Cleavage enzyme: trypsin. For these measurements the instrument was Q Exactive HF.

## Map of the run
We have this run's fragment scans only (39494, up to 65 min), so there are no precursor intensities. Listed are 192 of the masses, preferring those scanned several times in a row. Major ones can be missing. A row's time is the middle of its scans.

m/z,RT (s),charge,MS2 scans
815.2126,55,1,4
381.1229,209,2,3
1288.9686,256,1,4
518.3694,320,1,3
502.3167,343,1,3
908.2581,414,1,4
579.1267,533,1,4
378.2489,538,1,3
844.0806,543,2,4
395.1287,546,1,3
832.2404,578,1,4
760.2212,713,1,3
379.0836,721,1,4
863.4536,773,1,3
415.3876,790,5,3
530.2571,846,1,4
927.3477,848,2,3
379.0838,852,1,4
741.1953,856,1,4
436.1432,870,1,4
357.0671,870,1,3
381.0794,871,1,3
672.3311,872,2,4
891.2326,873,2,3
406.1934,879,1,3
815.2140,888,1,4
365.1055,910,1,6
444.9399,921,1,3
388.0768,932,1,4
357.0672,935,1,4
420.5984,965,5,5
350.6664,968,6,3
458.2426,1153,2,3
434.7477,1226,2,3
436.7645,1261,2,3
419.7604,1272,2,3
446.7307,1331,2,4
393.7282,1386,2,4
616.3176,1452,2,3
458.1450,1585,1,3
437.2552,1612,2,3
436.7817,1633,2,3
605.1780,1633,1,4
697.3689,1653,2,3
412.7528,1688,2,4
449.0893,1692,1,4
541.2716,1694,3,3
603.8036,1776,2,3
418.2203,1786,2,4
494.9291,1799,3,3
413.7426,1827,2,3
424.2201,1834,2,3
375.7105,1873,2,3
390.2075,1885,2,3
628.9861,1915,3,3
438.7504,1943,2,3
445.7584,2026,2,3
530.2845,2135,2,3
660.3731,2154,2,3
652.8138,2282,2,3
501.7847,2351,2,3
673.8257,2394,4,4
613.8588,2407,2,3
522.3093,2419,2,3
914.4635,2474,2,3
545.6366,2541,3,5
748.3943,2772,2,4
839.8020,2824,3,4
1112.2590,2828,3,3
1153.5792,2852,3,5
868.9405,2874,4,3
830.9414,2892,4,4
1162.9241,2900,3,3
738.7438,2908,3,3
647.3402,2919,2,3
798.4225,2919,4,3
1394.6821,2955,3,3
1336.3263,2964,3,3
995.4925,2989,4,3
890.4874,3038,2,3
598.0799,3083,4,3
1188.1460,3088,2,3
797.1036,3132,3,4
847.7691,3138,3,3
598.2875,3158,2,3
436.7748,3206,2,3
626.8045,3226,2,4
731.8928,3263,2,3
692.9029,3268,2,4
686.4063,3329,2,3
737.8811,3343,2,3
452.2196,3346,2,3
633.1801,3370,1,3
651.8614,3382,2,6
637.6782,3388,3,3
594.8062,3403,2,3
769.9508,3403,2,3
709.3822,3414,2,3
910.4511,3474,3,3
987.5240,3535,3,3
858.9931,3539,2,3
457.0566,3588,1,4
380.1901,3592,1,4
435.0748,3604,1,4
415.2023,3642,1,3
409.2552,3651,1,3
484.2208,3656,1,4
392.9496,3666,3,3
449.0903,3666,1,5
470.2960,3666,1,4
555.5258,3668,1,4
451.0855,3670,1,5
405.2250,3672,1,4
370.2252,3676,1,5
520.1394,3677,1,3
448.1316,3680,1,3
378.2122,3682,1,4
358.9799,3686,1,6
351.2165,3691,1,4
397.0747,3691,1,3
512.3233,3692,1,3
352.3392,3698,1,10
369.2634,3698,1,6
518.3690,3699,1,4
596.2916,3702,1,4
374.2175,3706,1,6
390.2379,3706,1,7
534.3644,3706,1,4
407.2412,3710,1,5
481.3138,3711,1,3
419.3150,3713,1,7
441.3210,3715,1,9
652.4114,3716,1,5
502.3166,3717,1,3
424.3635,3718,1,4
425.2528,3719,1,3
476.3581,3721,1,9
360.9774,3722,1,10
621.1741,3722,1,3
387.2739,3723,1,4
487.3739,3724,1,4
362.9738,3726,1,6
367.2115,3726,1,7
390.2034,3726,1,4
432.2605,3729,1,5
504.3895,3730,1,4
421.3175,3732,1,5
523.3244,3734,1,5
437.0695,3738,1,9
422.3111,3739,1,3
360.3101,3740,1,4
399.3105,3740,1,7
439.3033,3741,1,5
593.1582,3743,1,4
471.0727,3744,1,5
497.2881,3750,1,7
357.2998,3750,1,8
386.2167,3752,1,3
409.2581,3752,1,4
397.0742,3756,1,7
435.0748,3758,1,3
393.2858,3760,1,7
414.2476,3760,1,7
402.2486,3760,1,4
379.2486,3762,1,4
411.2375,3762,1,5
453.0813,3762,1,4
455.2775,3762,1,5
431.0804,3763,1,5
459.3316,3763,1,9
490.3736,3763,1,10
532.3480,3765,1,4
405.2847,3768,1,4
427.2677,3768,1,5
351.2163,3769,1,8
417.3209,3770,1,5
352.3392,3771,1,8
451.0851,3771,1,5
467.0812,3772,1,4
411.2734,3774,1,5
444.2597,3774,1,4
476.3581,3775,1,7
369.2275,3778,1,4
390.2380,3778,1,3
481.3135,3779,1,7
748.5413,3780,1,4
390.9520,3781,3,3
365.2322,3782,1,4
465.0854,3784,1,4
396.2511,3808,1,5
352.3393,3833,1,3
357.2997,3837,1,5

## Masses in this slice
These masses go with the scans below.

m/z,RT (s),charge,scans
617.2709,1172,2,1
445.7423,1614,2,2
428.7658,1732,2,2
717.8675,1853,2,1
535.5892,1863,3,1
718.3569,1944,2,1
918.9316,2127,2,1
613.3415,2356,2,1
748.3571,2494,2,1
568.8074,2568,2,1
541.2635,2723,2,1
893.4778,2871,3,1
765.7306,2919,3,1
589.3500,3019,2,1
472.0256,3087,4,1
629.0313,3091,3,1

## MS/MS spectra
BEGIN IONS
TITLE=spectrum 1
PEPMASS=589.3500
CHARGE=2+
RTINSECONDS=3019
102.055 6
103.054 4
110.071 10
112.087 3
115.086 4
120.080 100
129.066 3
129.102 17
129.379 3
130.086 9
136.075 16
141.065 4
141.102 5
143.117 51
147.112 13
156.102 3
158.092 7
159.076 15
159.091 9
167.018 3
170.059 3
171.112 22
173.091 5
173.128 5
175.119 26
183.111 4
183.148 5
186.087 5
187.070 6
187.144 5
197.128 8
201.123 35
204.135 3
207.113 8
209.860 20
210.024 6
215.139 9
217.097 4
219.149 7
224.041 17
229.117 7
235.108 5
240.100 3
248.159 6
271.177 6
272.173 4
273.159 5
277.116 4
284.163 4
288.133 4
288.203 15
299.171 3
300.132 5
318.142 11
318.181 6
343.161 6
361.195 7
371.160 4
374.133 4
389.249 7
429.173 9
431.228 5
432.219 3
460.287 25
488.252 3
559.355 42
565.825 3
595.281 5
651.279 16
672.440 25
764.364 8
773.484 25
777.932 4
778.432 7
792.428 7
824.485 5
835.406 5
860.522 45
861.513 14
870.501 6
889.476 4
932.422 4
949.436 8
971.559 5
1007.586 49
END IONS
Shortlist: {"AVFSTLVATLR": "confident"}
Peak identities:
ion	m/z
imm. R-NH3	112.09
imm. F	120.08
a2	143.12
y1-NH3	158.09
b2	171.11
int AT	173.09
y1	175.12
int TL-CO	187.14
int TL-H2O	197.13
int FS-CO	207.11
int TL	215.14
int FS-H2O	217.10
int FS	235.11
y2-NH3	271.18
y2	288.20
b3	318.18
y3	389.25
y4	460.29
b5-H2O	488.25
y5	559.36
y6	672.44
y7	773.48
y8	860.52
y9	1007.59

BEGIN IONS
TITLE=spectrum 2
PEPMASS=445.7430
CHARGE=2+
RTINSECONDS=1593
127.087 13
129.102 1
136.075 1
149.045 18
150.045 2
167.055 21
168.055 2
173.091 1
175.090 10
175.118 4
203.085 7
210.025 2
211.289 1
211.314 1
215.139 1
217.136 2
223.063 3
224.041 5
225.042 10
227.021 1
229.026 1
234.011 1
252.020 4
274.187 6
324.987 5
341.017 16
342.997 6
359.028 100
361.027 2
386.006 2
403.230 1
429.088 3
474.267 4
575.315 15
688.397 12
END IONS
Shortlist: {"AMITAEVR": "confident"}
Peak identities:
ion	m/z
a2	175.09
y1	175.12
b2	203.09
y2	274.19
y3	403.23
y4	474.27
y5	575.32
y6	688.40

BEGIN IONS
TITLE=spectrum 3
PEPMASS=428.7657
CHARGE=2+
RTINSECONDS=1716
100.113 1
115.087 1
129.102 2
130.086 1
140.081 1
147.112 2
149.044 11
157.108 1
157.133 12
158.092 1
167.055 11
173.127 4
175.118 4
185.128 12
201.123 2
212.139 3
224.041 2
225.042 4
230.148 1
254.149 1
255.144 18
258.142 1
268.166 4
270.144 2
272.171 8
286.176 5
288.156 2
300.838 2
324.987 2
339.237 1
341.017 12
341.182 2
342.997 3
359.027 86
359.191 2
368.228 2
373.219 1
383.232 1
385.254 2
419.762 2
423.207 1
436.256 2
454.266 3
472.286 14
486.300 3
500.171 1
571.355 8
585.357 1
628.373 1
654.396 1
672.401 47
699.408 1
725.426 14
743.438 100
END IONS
Shortlist: {"LASVLTPR": "confident"}
Peak identities:
ion	m/z
y1-H2O	157.11
a2	157.13
y1-NH3	158.09
y1	175.12
b2	185.13
b3-H2O	254.15
y2-NH3	255.14
int ASV	258.14
y2	272.17
y3	373.22
precursor-H2O^2	419.76
y4	486.30
b6	585.36
y6-H2O	654.40
y6	672.40
y7-H2O	725.43
y7	743.44

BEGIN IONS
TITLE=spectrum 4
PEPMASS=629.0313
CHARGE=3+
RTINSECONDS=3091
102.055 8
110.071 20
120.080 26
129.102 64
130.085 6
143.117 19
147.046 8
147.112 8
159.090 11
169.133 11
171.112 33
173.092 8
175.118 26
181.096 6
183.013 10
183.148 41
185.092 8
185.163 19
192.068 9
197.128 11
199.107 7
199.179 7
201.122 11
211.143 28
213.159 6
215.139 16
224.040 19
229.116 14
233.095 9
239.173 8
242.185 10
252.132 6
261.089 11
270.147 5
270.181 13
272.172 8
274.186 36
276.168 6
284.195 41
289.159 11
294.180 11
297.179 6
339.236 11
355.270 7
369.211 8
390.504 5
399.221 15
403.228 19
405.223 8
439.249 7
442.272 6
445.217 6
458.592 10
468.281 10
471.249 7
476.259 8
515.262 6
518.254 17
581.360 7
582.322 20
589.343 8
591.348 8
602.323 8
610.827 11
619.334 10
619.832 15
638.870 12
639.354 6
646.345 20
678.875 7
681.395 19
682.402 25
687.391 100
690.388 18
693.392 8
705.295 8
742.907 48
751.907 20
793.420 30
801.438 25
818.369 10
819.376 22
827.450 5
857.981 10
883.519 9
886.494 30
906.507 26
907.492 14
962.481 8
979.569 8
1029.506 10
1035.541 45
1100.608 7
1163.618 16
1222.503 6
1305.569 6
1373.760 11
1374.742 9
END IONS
Shortlist: {"LGLVEPLKELFKDEVR": "confident"}
Peak identities:
ion	m/z
imm. E	102.06
imm. F	120.08
a2	143.12
b2	171.11
y1	175.12
int PL-CO	183.15
int LV-CO	185.16
int VE-CO	201.12
int PL	211.14
int LV	213.16
int VE	229.12
int LK	242.19
int GLV	270.18
y2	274.19
int FK	276.17
b3	284.20
int PLK	339.24
int GLVE	399.22
y3	403.23
int EPLK	468.28
y4	518.25
int PLKEL	581.36
y9^2	582.32
b6-H2O	591.35
y10^2	638.87
y5	646.35
y11-NH3^2	678.88
y11^2	687.39
y12-H2O^2	742.91
y12^2	751.91
y6	793.42
y13^2	801.44
y14^2	857.98
y15^2	886.49
y7	906.51
b9	979.57
y8	1035.54
y9	1163.62
y11	1373.76

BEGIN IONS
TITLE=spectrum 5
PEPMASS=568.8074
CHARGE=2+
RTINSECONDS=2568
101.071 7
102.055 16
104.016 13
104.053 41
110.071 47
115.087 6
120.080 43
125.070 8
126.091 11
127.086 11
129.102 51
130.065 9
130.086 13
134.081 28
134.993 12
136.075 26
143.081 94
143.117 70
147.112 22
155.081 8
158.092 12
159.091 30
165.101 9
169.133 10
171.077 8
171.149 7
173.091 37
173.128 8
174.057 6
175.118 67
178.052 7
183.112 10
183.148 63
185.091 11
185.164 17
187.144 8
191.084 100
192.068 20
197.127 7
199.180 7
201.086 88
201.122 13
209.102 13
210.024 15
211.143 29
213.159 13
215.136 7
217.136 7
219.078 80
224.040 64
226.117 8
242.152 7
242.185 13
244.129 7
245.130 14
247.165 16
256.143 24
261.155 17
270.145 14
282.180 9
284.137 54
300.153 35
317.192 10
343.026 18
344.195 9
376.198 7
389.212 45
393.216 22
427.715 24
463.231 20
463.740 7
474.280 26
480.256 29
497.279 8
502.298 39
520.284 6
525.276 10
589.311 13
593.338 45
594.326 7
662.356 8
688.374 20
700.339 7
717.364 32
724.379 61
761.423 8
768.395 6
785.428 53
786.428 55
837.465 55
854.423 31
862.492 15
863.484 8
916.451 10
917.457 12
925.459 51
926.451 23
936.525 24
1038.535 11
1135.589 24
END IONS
Shortlist: {"AEVLMLYAAR": "fairly confident"}
Peak identities:
ion	m/z
imm. E	102.06
imm. M	104.05
imm. Y	136.08
y1-NH3	158.09
a2	173.09
y1	175.12
b2	201.09
b3	300.15
y3	317.19
y4-NH3	463.23
y4	480.26
y5	593.34
y6	724.38
y7	837.47
y8	936.53
Likely co-fragmented peptide: SMMPWIGANK (2+, m/z 567.78): y1 147.11, b2 219.08, y2 261.16, y4 389.21, y5 502.30, y6 688.37, y7 785.43

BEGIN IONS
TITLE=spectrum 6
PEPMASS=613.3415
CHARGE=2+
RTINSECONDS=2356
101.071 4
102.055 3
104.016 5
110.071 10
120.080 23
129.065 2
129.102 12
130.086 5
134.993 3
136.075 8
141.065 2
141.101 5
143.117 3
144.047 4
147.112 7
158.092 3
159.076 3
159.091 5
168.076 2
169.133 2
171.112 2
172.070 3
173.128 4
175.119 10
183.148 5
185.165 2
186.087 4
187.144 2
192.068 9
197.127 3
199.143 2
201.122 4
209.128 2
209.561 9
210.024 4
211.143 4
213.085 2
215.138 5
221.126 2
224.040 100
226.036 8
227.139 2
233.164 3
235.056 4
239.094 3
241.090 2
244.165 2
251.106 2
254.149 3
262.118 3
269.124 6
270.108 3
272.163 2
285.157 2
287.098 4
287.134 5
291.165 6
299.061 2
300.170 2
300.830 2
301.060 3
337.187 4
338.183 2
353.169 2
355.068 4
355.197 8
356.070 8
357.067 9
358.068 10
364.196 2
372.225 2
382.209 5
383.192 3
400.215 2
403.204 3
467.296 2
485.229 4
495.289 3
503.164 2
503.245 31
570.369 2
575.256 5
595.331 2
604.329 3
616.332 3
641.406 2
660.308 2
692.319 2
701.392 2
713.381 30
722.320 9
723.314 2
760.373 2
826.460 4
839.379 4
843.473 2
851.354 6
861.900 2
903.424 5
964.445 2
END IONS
Shortlist: {"QGTLIPLPDGSK": "confident"}
Peak identities:
ion	m/z
a1	101.07
y1-H2O	129.10
y1-NH3	130.09
y1	147.11
a2	158.09
b2-H2O	168.08
b2	186.09
b3-H2O	269.12
b3-NH3	270.11
b3	287.13
y3	291.17
a4	372.23
b4-H2O	382.21
b4-NH3	383.19
b4	400.22
y5-H2O	485.23
b5-H2O	495.29
y5	503.25
precursor-H2O^2	604.33
y6	616.33
y7	713.38
y8	826.46

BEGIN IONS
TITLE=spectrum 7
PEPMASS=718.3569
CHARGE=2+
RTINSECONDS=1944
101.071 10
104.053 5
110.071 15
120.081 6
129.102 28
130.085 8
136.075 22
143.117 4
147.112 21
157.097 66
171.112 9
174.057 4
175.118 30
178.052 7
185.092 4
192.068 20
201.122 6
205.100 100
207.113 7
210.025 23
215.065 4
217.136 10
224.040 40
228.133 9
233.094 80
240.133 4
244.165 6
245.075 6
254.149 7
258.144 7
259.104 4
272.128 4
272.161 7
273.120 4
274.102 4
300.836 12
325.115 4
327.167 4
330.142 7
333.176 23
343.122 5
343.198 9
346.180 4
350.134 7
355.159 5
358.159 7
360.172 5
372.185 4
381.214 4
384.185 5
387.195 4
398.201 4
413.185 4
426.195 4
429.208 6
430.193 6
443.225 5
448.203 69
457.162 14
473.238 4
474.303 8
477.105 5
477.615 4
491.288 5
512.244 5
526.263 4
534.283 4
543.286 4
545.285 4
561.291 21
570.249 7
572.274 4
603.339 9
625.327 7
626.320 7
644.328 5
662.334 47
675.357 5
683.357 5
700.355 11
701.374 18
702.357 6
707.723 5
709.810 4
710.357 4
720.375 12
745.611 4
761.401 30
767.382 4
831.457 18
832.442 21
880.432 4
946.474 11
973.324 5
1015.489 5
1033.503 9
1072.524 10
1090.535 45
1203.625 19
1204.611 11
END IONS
Shortlist: {"TMIGSNAVTIN[+0.9840]GEK": "confident"}
Peak identities:
ion	m/z
imm. M	104.05
y1-H2O	129.10
y1-NH3	130.09
int IG-CO	143.12
y1	147.11
int IG	171.11
int VT	201.12
a2	205.10
b2	233.09
int AVT-H2O	254.15
y2-H2O	258.14
int GSN	259.10
int AVT	272.16
int SNA	273.12
int GSNA	330.14
y3	333.18
b3	346.18
int IGSN	372.19
y4-H2O	430.19
y4	448.20
y5	561.29
y6-H2O	644.33
y6	662.33
y7	761.40
y8	832.44
y9	946.47
y10-H2O	1015.49
y10	1033.50
y11-H2O	1072.52
y11	1090.54
y12	1203.63

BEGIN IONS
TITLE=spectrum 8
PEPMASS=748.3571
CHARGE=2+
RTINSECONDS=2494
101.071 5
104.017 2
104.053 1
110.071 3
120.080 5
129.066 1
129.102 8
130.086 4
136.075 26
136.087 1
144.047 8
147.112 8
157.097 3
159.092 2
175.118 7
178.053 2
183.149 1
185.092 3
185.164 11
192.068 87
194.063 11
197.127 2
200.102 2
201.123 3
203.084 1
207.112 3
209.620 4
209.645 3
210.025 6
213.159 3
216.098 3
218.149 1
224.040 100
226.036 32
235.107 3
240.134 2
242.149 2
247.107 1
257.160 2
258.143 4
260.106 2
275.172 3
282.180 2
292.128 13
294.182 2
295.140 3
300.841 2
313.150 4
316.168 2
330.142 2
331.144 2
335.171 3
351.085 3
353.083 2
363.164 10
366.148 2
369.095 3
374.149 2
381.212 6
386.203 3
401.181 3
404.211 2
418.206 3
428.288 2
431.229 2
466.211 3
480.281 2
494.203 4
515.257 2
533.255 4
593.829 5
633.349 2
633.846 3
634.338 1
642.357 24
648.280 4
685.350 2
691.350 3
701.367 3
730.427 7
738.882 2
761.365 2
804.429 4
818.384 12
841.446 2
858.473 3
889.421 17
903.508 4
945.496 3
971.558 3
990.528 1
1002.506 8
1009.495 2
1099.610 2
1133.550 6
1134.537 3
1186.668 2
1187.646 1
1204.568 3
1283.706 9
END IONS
Shortlist: {"GAYAMIAGLDEEQK": "confident"}
Peak identities:
ion	m/z
a2	101.07
imm. M	104.05
b2	129.07
y1-H2O	129.10
y1-NH3	130.09
imm. Y	136.08
y1	147.11
int IAG	242.15
y2-H2O	257.16
y2-NH3	258.14
y2	275.17
b3	292.13
int AMI	316.17
a4	335.17
b4	363.16
int YAM	366.15
y3-H2O	386.20
y7-NH3^2	401.18
y3	404.21
a5	466.21
b5	494.20
y4	533.26
y5	648.28
y6	761.37
y7	818.38
y8	889.42
y9	1002.51
y10	1133.55
y11	1204.57

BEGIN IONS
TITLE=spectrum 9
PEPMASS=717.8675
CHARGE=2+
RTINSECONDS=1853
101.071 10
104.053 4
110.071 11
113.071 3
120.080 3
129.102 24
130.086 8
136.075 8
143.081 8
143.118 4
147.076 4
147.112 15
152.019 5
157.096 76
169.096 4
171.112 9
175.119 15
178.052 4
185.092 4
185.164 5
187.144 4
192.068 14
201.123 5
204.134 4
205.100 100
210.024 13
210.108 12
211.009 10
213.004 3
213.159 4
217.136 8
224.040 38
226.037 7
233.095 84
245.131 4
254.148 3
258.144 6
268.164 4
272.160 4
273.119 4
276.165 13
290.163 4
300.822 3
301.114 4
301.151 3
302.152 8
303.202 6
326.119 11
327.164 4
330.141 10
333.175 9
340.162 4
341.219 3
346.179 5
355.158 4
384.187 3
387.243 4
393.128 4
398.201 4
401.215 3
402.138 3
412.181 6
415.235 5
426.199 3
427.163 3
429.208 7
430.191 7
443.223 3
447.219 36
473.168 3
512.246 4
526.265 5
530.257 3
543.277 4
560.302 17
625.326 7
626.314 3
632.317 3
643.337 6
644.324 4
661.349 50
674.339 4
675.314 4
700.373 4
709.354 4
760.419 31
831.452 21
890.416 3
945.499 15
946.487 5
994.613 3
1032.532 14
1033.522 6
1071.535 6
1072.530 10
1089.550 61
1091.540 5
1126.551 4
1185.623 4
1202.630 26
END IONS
Against scan 7, this peptide measures about 0.98 Da lighter. Recurring here: that scan's b2, b3, y1 and y3. Moved by the same mass: that scan's y4 to 447.22, y5 to 560.30, y6 to 661.35, y7 to 760.42, y8 to 831.45.
Shortlist: {"TMIGSNAVTINGEK": "confident"}
Peak identities:
ion	m/z
imm. M	104.05
y1-H2O	129.10
y1-NH3	130.09
int IG-CO	143.12
y1	147.11
int IG	171.11
int VT	201.12
a2	205.10
int MI-CO	217.14
b2	233.10
int MI	245.13
int AVT-H2O	254.15
y2-H2O	258.14
int AVT	272.16
int SNA	273.12
int NGE	301.11
int MIG	302.15
int GSNA	330.14
y3	333.18
b3	346.18
y4-H2O	429.21
y4-NH3	430.19
y4	447.22
y5-NH3	543.28
y5	560.30
y6-H2O	643.34
y6-NH3	644.32
y6	661.35
b7	675.31
precursor-NH3^2	709.35
y7	760.42
y8	831.45
y9	945.50
y10	1032.53
y11-H2O	1071.54
y11-NH3	1072.53
y11	1089.55
y12	1202.63

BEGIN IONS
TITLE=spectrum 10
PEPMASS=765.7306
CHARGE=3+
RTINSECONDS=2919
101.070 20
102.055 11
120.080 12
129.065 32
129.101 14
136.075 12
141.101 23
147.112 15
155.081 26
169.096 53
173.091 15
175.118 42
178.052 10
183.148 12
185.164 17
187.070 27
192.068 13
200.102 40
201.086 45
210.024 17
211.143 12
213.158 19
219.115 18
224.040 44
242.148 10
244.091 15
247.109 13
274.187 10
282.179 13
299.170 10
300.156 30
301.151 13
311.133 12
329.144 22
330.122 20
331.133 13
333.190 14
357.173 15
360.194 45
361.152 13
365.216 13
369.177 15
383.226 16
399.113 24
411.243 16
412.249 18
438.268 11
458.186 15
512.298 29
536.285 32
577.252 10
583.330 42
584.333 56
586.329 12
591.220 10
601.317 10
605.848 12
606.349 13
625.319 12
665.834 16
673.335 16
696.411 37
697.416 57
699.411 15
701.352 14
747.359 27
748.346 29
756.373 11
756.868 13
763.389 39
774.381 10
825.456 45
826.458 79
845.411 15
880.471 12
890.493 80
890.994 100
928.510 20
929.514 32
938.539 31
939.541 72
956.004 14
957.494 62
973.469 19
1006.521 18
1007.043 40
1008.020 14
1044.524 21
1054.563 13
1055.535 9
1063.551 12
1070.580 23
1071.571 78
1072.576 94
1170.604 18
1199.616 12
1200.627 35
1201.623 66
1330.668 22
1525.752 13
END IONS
Shortlist: {"GELLDQLPAAELAQATHPYTR selected as M+1": "fairly confident"}
Peak identities:
ion	m/z
imm. Q	101.07
imm. E	102.06
imm. Y	136.08
y1	175.12
b2	187.07
b3	300.16
y4	536.29
y5	673.34
y6-H2O	756.37
y14^2	763.39
y6	774.38
y7	845.41
y8	973.47
y9	1044.52
y19^2	1054.56
y14	1525.75

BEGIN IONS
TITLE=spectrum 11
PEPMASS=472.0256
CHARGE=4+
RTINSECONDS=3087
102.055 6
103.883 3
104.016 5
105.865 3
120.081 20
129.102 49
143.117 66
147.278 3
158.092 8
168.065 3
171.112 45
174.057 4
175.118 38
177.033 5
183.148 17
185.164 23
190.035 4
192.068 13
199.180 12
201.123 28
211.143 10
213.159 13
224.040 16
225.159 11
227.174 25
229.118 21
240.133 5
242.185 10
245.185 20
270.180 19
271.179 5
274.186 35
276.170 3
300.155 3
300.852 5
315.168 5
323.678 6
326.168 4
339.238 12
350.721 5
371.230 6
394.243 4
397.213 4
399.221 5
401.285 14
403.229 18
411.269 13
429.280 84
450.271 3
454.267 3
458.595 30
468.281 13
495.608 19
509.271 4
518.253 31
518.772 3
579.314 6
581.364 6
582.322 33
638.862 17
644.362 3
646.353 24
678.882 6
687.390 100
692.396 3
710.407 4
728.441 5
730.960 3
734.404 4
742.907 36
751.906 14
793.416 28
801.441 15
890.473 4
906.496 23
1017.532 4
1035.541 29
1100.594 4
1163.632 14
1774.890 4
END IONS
The same neutral mass as scan 4, in a different charge state and at about the same time. Shared peaks include that scan's y7, y8, y9, y9^2, y10^2, y11^2, y12^2 and y13^2.
Shortlist: {"LGLVEPLKELFKDEVR": "confident"}
Peak identities:
ion	m/z
imm. E	102.06
imm. F	120.08
a2	143.12
y1-NH3	158.09
b2	171.11
y1	175.12
int PL-CO	183.15
int LV-CO	185.16
int VE-CO	201.12
int PL	211.14
int LV	213.16
int VE	229.12
int LK	242.19
int GLV	270.18
y2	274.19
int FK	276.17
y5-NH3^2	315.17
y5^2	323.68
int VEP	326.17
int PLK	339.24
y6^2	397.21
int GLVE	399.22
y3	403.23
y11^3	458.60
int EPLK	468.28
y8-H2O^2	509.27
y4	518.25
int PLKEL	581.36
y9^2	582.32
y10^2	638.86
y5	646.35
y11-NH3^2	678.88
y11^2	687.39
y12-H2O^2	742.91
y12^2	751.91
y6	793.42
y13^2	801.44
y7	906.50
y8-H2O	1017.53
y8	1035.54
y9	1163.63

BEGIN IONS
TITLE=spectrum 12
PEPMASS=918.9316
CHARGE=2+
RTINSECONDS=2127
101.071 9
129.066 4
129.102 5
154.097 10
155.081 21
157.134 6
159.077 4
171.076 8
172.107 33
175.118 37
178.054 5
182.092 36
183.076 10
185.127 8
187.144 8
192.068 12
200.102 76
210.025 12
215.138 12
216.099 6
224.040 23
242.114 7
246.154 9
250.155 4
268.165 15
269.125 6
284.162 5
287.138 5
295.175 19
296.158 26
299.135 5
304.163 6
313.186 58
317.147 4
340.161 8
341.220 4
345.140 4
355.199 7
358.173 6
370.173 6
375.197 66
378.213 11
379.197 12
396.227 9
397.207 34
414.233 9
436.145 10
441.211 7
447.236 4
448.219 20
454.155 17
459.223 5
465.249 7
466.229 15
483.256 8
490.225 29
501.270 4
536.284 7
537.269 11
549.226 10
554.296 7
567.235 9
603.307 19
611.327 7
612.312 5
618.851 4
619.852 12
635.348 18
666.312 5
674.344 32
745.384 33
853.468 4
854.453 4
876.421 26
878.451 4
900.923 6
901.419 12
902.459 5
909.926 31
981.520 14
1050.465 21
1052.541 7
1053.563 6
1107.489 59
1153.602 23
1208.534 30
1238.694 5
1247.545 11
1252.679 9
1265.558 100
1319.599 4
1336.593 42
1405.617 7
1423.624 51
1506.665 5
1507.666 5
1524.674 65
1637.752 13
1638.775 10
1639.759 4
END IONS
Shortlist: {"QAITSAGTGC[+71.0371]MAALDAER": "fairly confident"}
Peak identities:
ion	m/z
a1	101.07
int AG	129.07
int AI-CO	157.13
int SA	159.08
a2	172.11
y1	175.12
b2-H2O	182.09
b2-NH3	183.08
int AI	185.13
int IT-CO	187.14
b2	200.10
int IT	215.14
int SAG	216.10
y2-NH3	287.14
b3-H2O	295.18
b3-NH3	296.16
y2	304.16
b3	313.19
y3-NH3	358.17
y3	375.20
b4-NH3	397.21
b4	414.23
b5-H2O	483.26
y4	490.23
b5	501.27
b6-H2O	554.30
y5	603.31
y6	674.34
y7	745.38
y8	876.42
precursor-H2O^2	909.93
y9	1050.47
y10	1107.49
y11	1208.53
y12-H2O	1247.55
y12	1265.56
y13	1336.59
y14-H2O	1405.62
y14	1423.62
y15-H2O	1506.67
y15-H2O+i	1507.67
y15	1524.67
y16	1637.75

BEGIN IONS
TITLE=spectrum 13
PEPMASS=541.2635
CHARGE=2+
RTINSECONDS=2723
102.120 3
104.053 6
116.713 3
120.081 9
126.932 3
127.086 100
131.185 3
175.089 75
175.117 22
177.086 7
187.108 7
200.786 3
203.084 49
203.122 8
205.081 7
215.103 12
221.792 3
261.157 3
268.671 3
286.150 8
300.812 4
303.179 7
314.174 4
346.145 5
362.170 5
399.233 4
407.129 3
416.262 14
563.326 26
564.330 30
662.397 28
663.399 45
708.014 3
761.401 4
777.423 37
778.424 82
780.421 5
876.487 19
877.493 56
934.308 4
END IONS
Shortlist: no peptide assigned

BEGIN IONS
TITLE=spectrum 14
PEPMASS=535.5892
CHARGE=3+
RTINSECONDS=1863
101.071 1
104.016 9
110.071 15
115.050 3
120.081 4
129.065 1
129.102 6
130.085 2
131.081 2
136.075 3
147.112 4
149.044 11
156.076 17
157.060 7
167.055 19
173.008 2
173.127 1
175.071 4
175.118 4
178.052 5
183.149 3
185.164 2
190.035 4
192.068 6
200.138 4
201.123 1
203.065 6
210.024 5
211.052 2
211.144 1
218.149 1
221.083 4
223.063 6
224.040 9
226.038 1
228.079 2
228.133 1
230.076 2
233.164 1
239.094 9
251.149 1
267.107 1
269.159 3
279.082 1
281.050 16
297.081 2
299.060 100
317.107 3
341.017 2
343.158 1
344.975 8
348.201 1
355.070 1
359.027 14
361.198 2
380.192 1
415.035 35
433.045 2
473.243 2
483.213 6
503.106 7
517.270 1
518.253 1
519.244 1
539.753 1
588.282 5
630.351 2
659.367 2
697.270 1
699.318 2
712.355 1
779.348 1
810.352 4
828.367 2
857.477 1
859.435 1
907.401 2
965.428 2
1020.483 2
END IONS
Shortlist: {"SDNLPLHENGMQIH": "confident"}
Peak identities:
ion	m/z
imm. Q	101.07
imm. H	110.07
y1	156.08
a2	175.07
b2	203.07
y2-H2O	251.15
y2	269.16
b3	317.11
y3-NH3	380.19
y8^2	483.21
y9^2	539.75
y10^2	588.28
y6	699.32
y7-H2O	810.35
y7	828.37
y8	965.43

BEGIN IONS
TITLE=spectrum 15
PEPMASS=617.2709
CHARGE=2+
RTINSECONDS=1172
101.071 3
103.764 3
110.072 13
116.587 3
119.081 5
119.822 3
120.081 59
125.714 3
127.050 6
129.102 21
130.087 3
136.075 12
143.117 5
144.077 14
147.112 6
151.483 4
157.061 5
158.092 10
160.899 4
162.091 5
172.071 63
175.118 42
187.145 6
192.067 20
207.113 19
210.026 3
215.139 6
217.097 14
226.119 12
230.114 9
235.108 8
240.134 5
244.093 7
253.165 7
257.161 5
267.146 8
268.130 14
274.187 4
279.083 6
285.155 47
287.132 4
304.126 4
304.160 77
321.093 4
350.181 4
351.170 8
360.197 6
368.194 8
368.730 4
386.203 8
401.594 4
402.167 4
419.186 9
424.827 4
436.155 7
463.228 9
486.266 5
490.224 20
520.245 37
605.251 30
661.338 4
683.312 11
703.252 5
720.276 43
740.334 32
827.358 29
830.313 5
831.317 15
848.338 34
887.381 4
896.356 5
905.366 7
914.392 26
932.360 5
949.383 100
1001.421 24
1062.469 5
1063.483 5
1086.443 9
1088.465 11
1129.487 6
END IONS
Shortlist: {"NGLTQDDADER": "confident"}
Peak identities:
ion	m/z
imm. Q	101.07
a2	144.08
y1-NH3	158.09
b2	172.07
y1	175.12
int LT-CO	187.15
int LT	215.14
int TQ	230.11
int QD	244.09
a3	257.16
b3-H2O	267.15
b3-NH3	268.13
b3	285.16
y2-NH3	287.13
y2	304.16
b4-H2O	368.19
b4	386.20
y3	419.19
y4	490.22
y5	605.25
y6-NH3	703.25
y6	720.28
y7-NH3	831.32
y7	848.34
y8-NH3	932.36
y8	949.38
y9	1062.47
Likely co-fragmented peptide: FSSSSGYGGGSSR (2+, m/z 618.27): b2 235.11, y5 463.23, y6 520.25, y7 683.31, y8 740.33, y9 827.36, y10 914.39, y11 1001.42

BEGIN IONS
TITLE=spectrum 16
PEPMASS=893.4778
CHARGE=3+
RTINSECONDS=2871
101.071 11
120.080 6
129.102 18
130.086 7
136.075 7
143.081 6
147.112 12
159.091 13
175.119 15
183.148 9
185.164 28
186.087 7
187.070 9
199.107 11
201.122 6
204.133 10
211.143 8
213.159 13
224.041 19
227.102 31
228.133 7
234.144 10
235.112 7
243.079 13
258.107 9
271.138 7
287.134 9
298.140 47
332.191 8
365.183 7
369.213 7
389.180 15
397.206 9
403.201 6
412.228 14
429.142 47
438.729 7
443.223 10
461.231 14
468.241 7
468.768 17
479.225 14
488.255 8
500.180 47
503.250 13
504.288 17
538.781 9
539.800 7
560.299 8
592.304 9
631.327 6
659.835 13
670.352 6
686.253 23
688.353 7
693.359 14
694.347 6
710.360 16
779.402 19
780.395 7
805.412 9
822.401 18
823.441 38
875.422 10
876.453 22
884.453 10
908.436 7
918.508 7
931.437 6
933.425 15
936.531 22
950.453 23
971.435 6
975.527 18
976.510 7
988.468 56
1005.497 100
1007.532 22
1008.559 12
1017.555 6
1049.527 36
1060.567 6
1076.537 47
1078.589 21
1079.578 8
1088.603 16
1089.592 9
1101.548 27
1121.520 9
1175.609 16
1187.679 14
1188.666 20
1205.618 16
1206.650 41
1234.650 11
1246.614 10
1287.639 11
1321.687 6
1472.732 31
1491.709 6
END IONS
Shortlist: {"HPLYQALIAAQPEAVAPEGSEFLAR": "fairly confident"}
Peak identities:
ion	m/z
imm. Q	101.07
imm. F	120.08
imm. Y	136.08
y1	175.12
int AAQ	271.14
int PEA	298.14
int PEAV	397.21
b7^2	412.23
int PEAVA	468.24
b8^2	468.77
y9^2	503.25
b9^2	504.29
y10^2	538.78
b10^2	539.80
y13^2	688.35
b6	710.36
y7	779.40
b7	823.44
y8	908.44
b8-H2O	918.51
b8	936.53
y19-NH3^2	976.51
y9-NH3	988.47
y9	1005.50
y10	1076.54
b10	1078.59
y11	1175.61
b11-H2O	1188.67
b11	1206.65
y14	1472.73

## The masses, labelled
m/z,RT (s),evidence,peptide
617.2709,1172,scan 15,NGLTQDDADER
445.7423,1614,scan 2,AMITAEVR
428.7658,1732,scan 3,LASVLTPR
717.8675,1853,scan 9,TMIGSNAVTINGEK
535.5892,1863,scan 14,SDNLPLHENGMQIH
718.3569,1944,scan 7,TMIGSNAVTIN[+0.9840]GEK
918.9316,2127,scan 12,QAITSAGTGC[+71.0371]MAALDAER
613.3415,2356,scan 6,QGTLIPLPDGSK
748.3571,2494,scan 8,GAYAMIAGLDEEQK
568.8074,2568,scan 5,AEVLMLYAAR
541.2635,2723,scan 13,unknown
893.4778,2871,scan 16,HPLYQALIAAQPEAVAPEGSEFLAR
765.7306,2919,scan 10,GELLDQLPAAELAQATHPYTR selected as M+1
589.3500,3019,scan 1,AVFSTLVATLR
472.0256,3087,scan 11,LGLVEPLKELFKDEVR
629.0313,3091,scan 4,LGLVEPLKELFKDEVR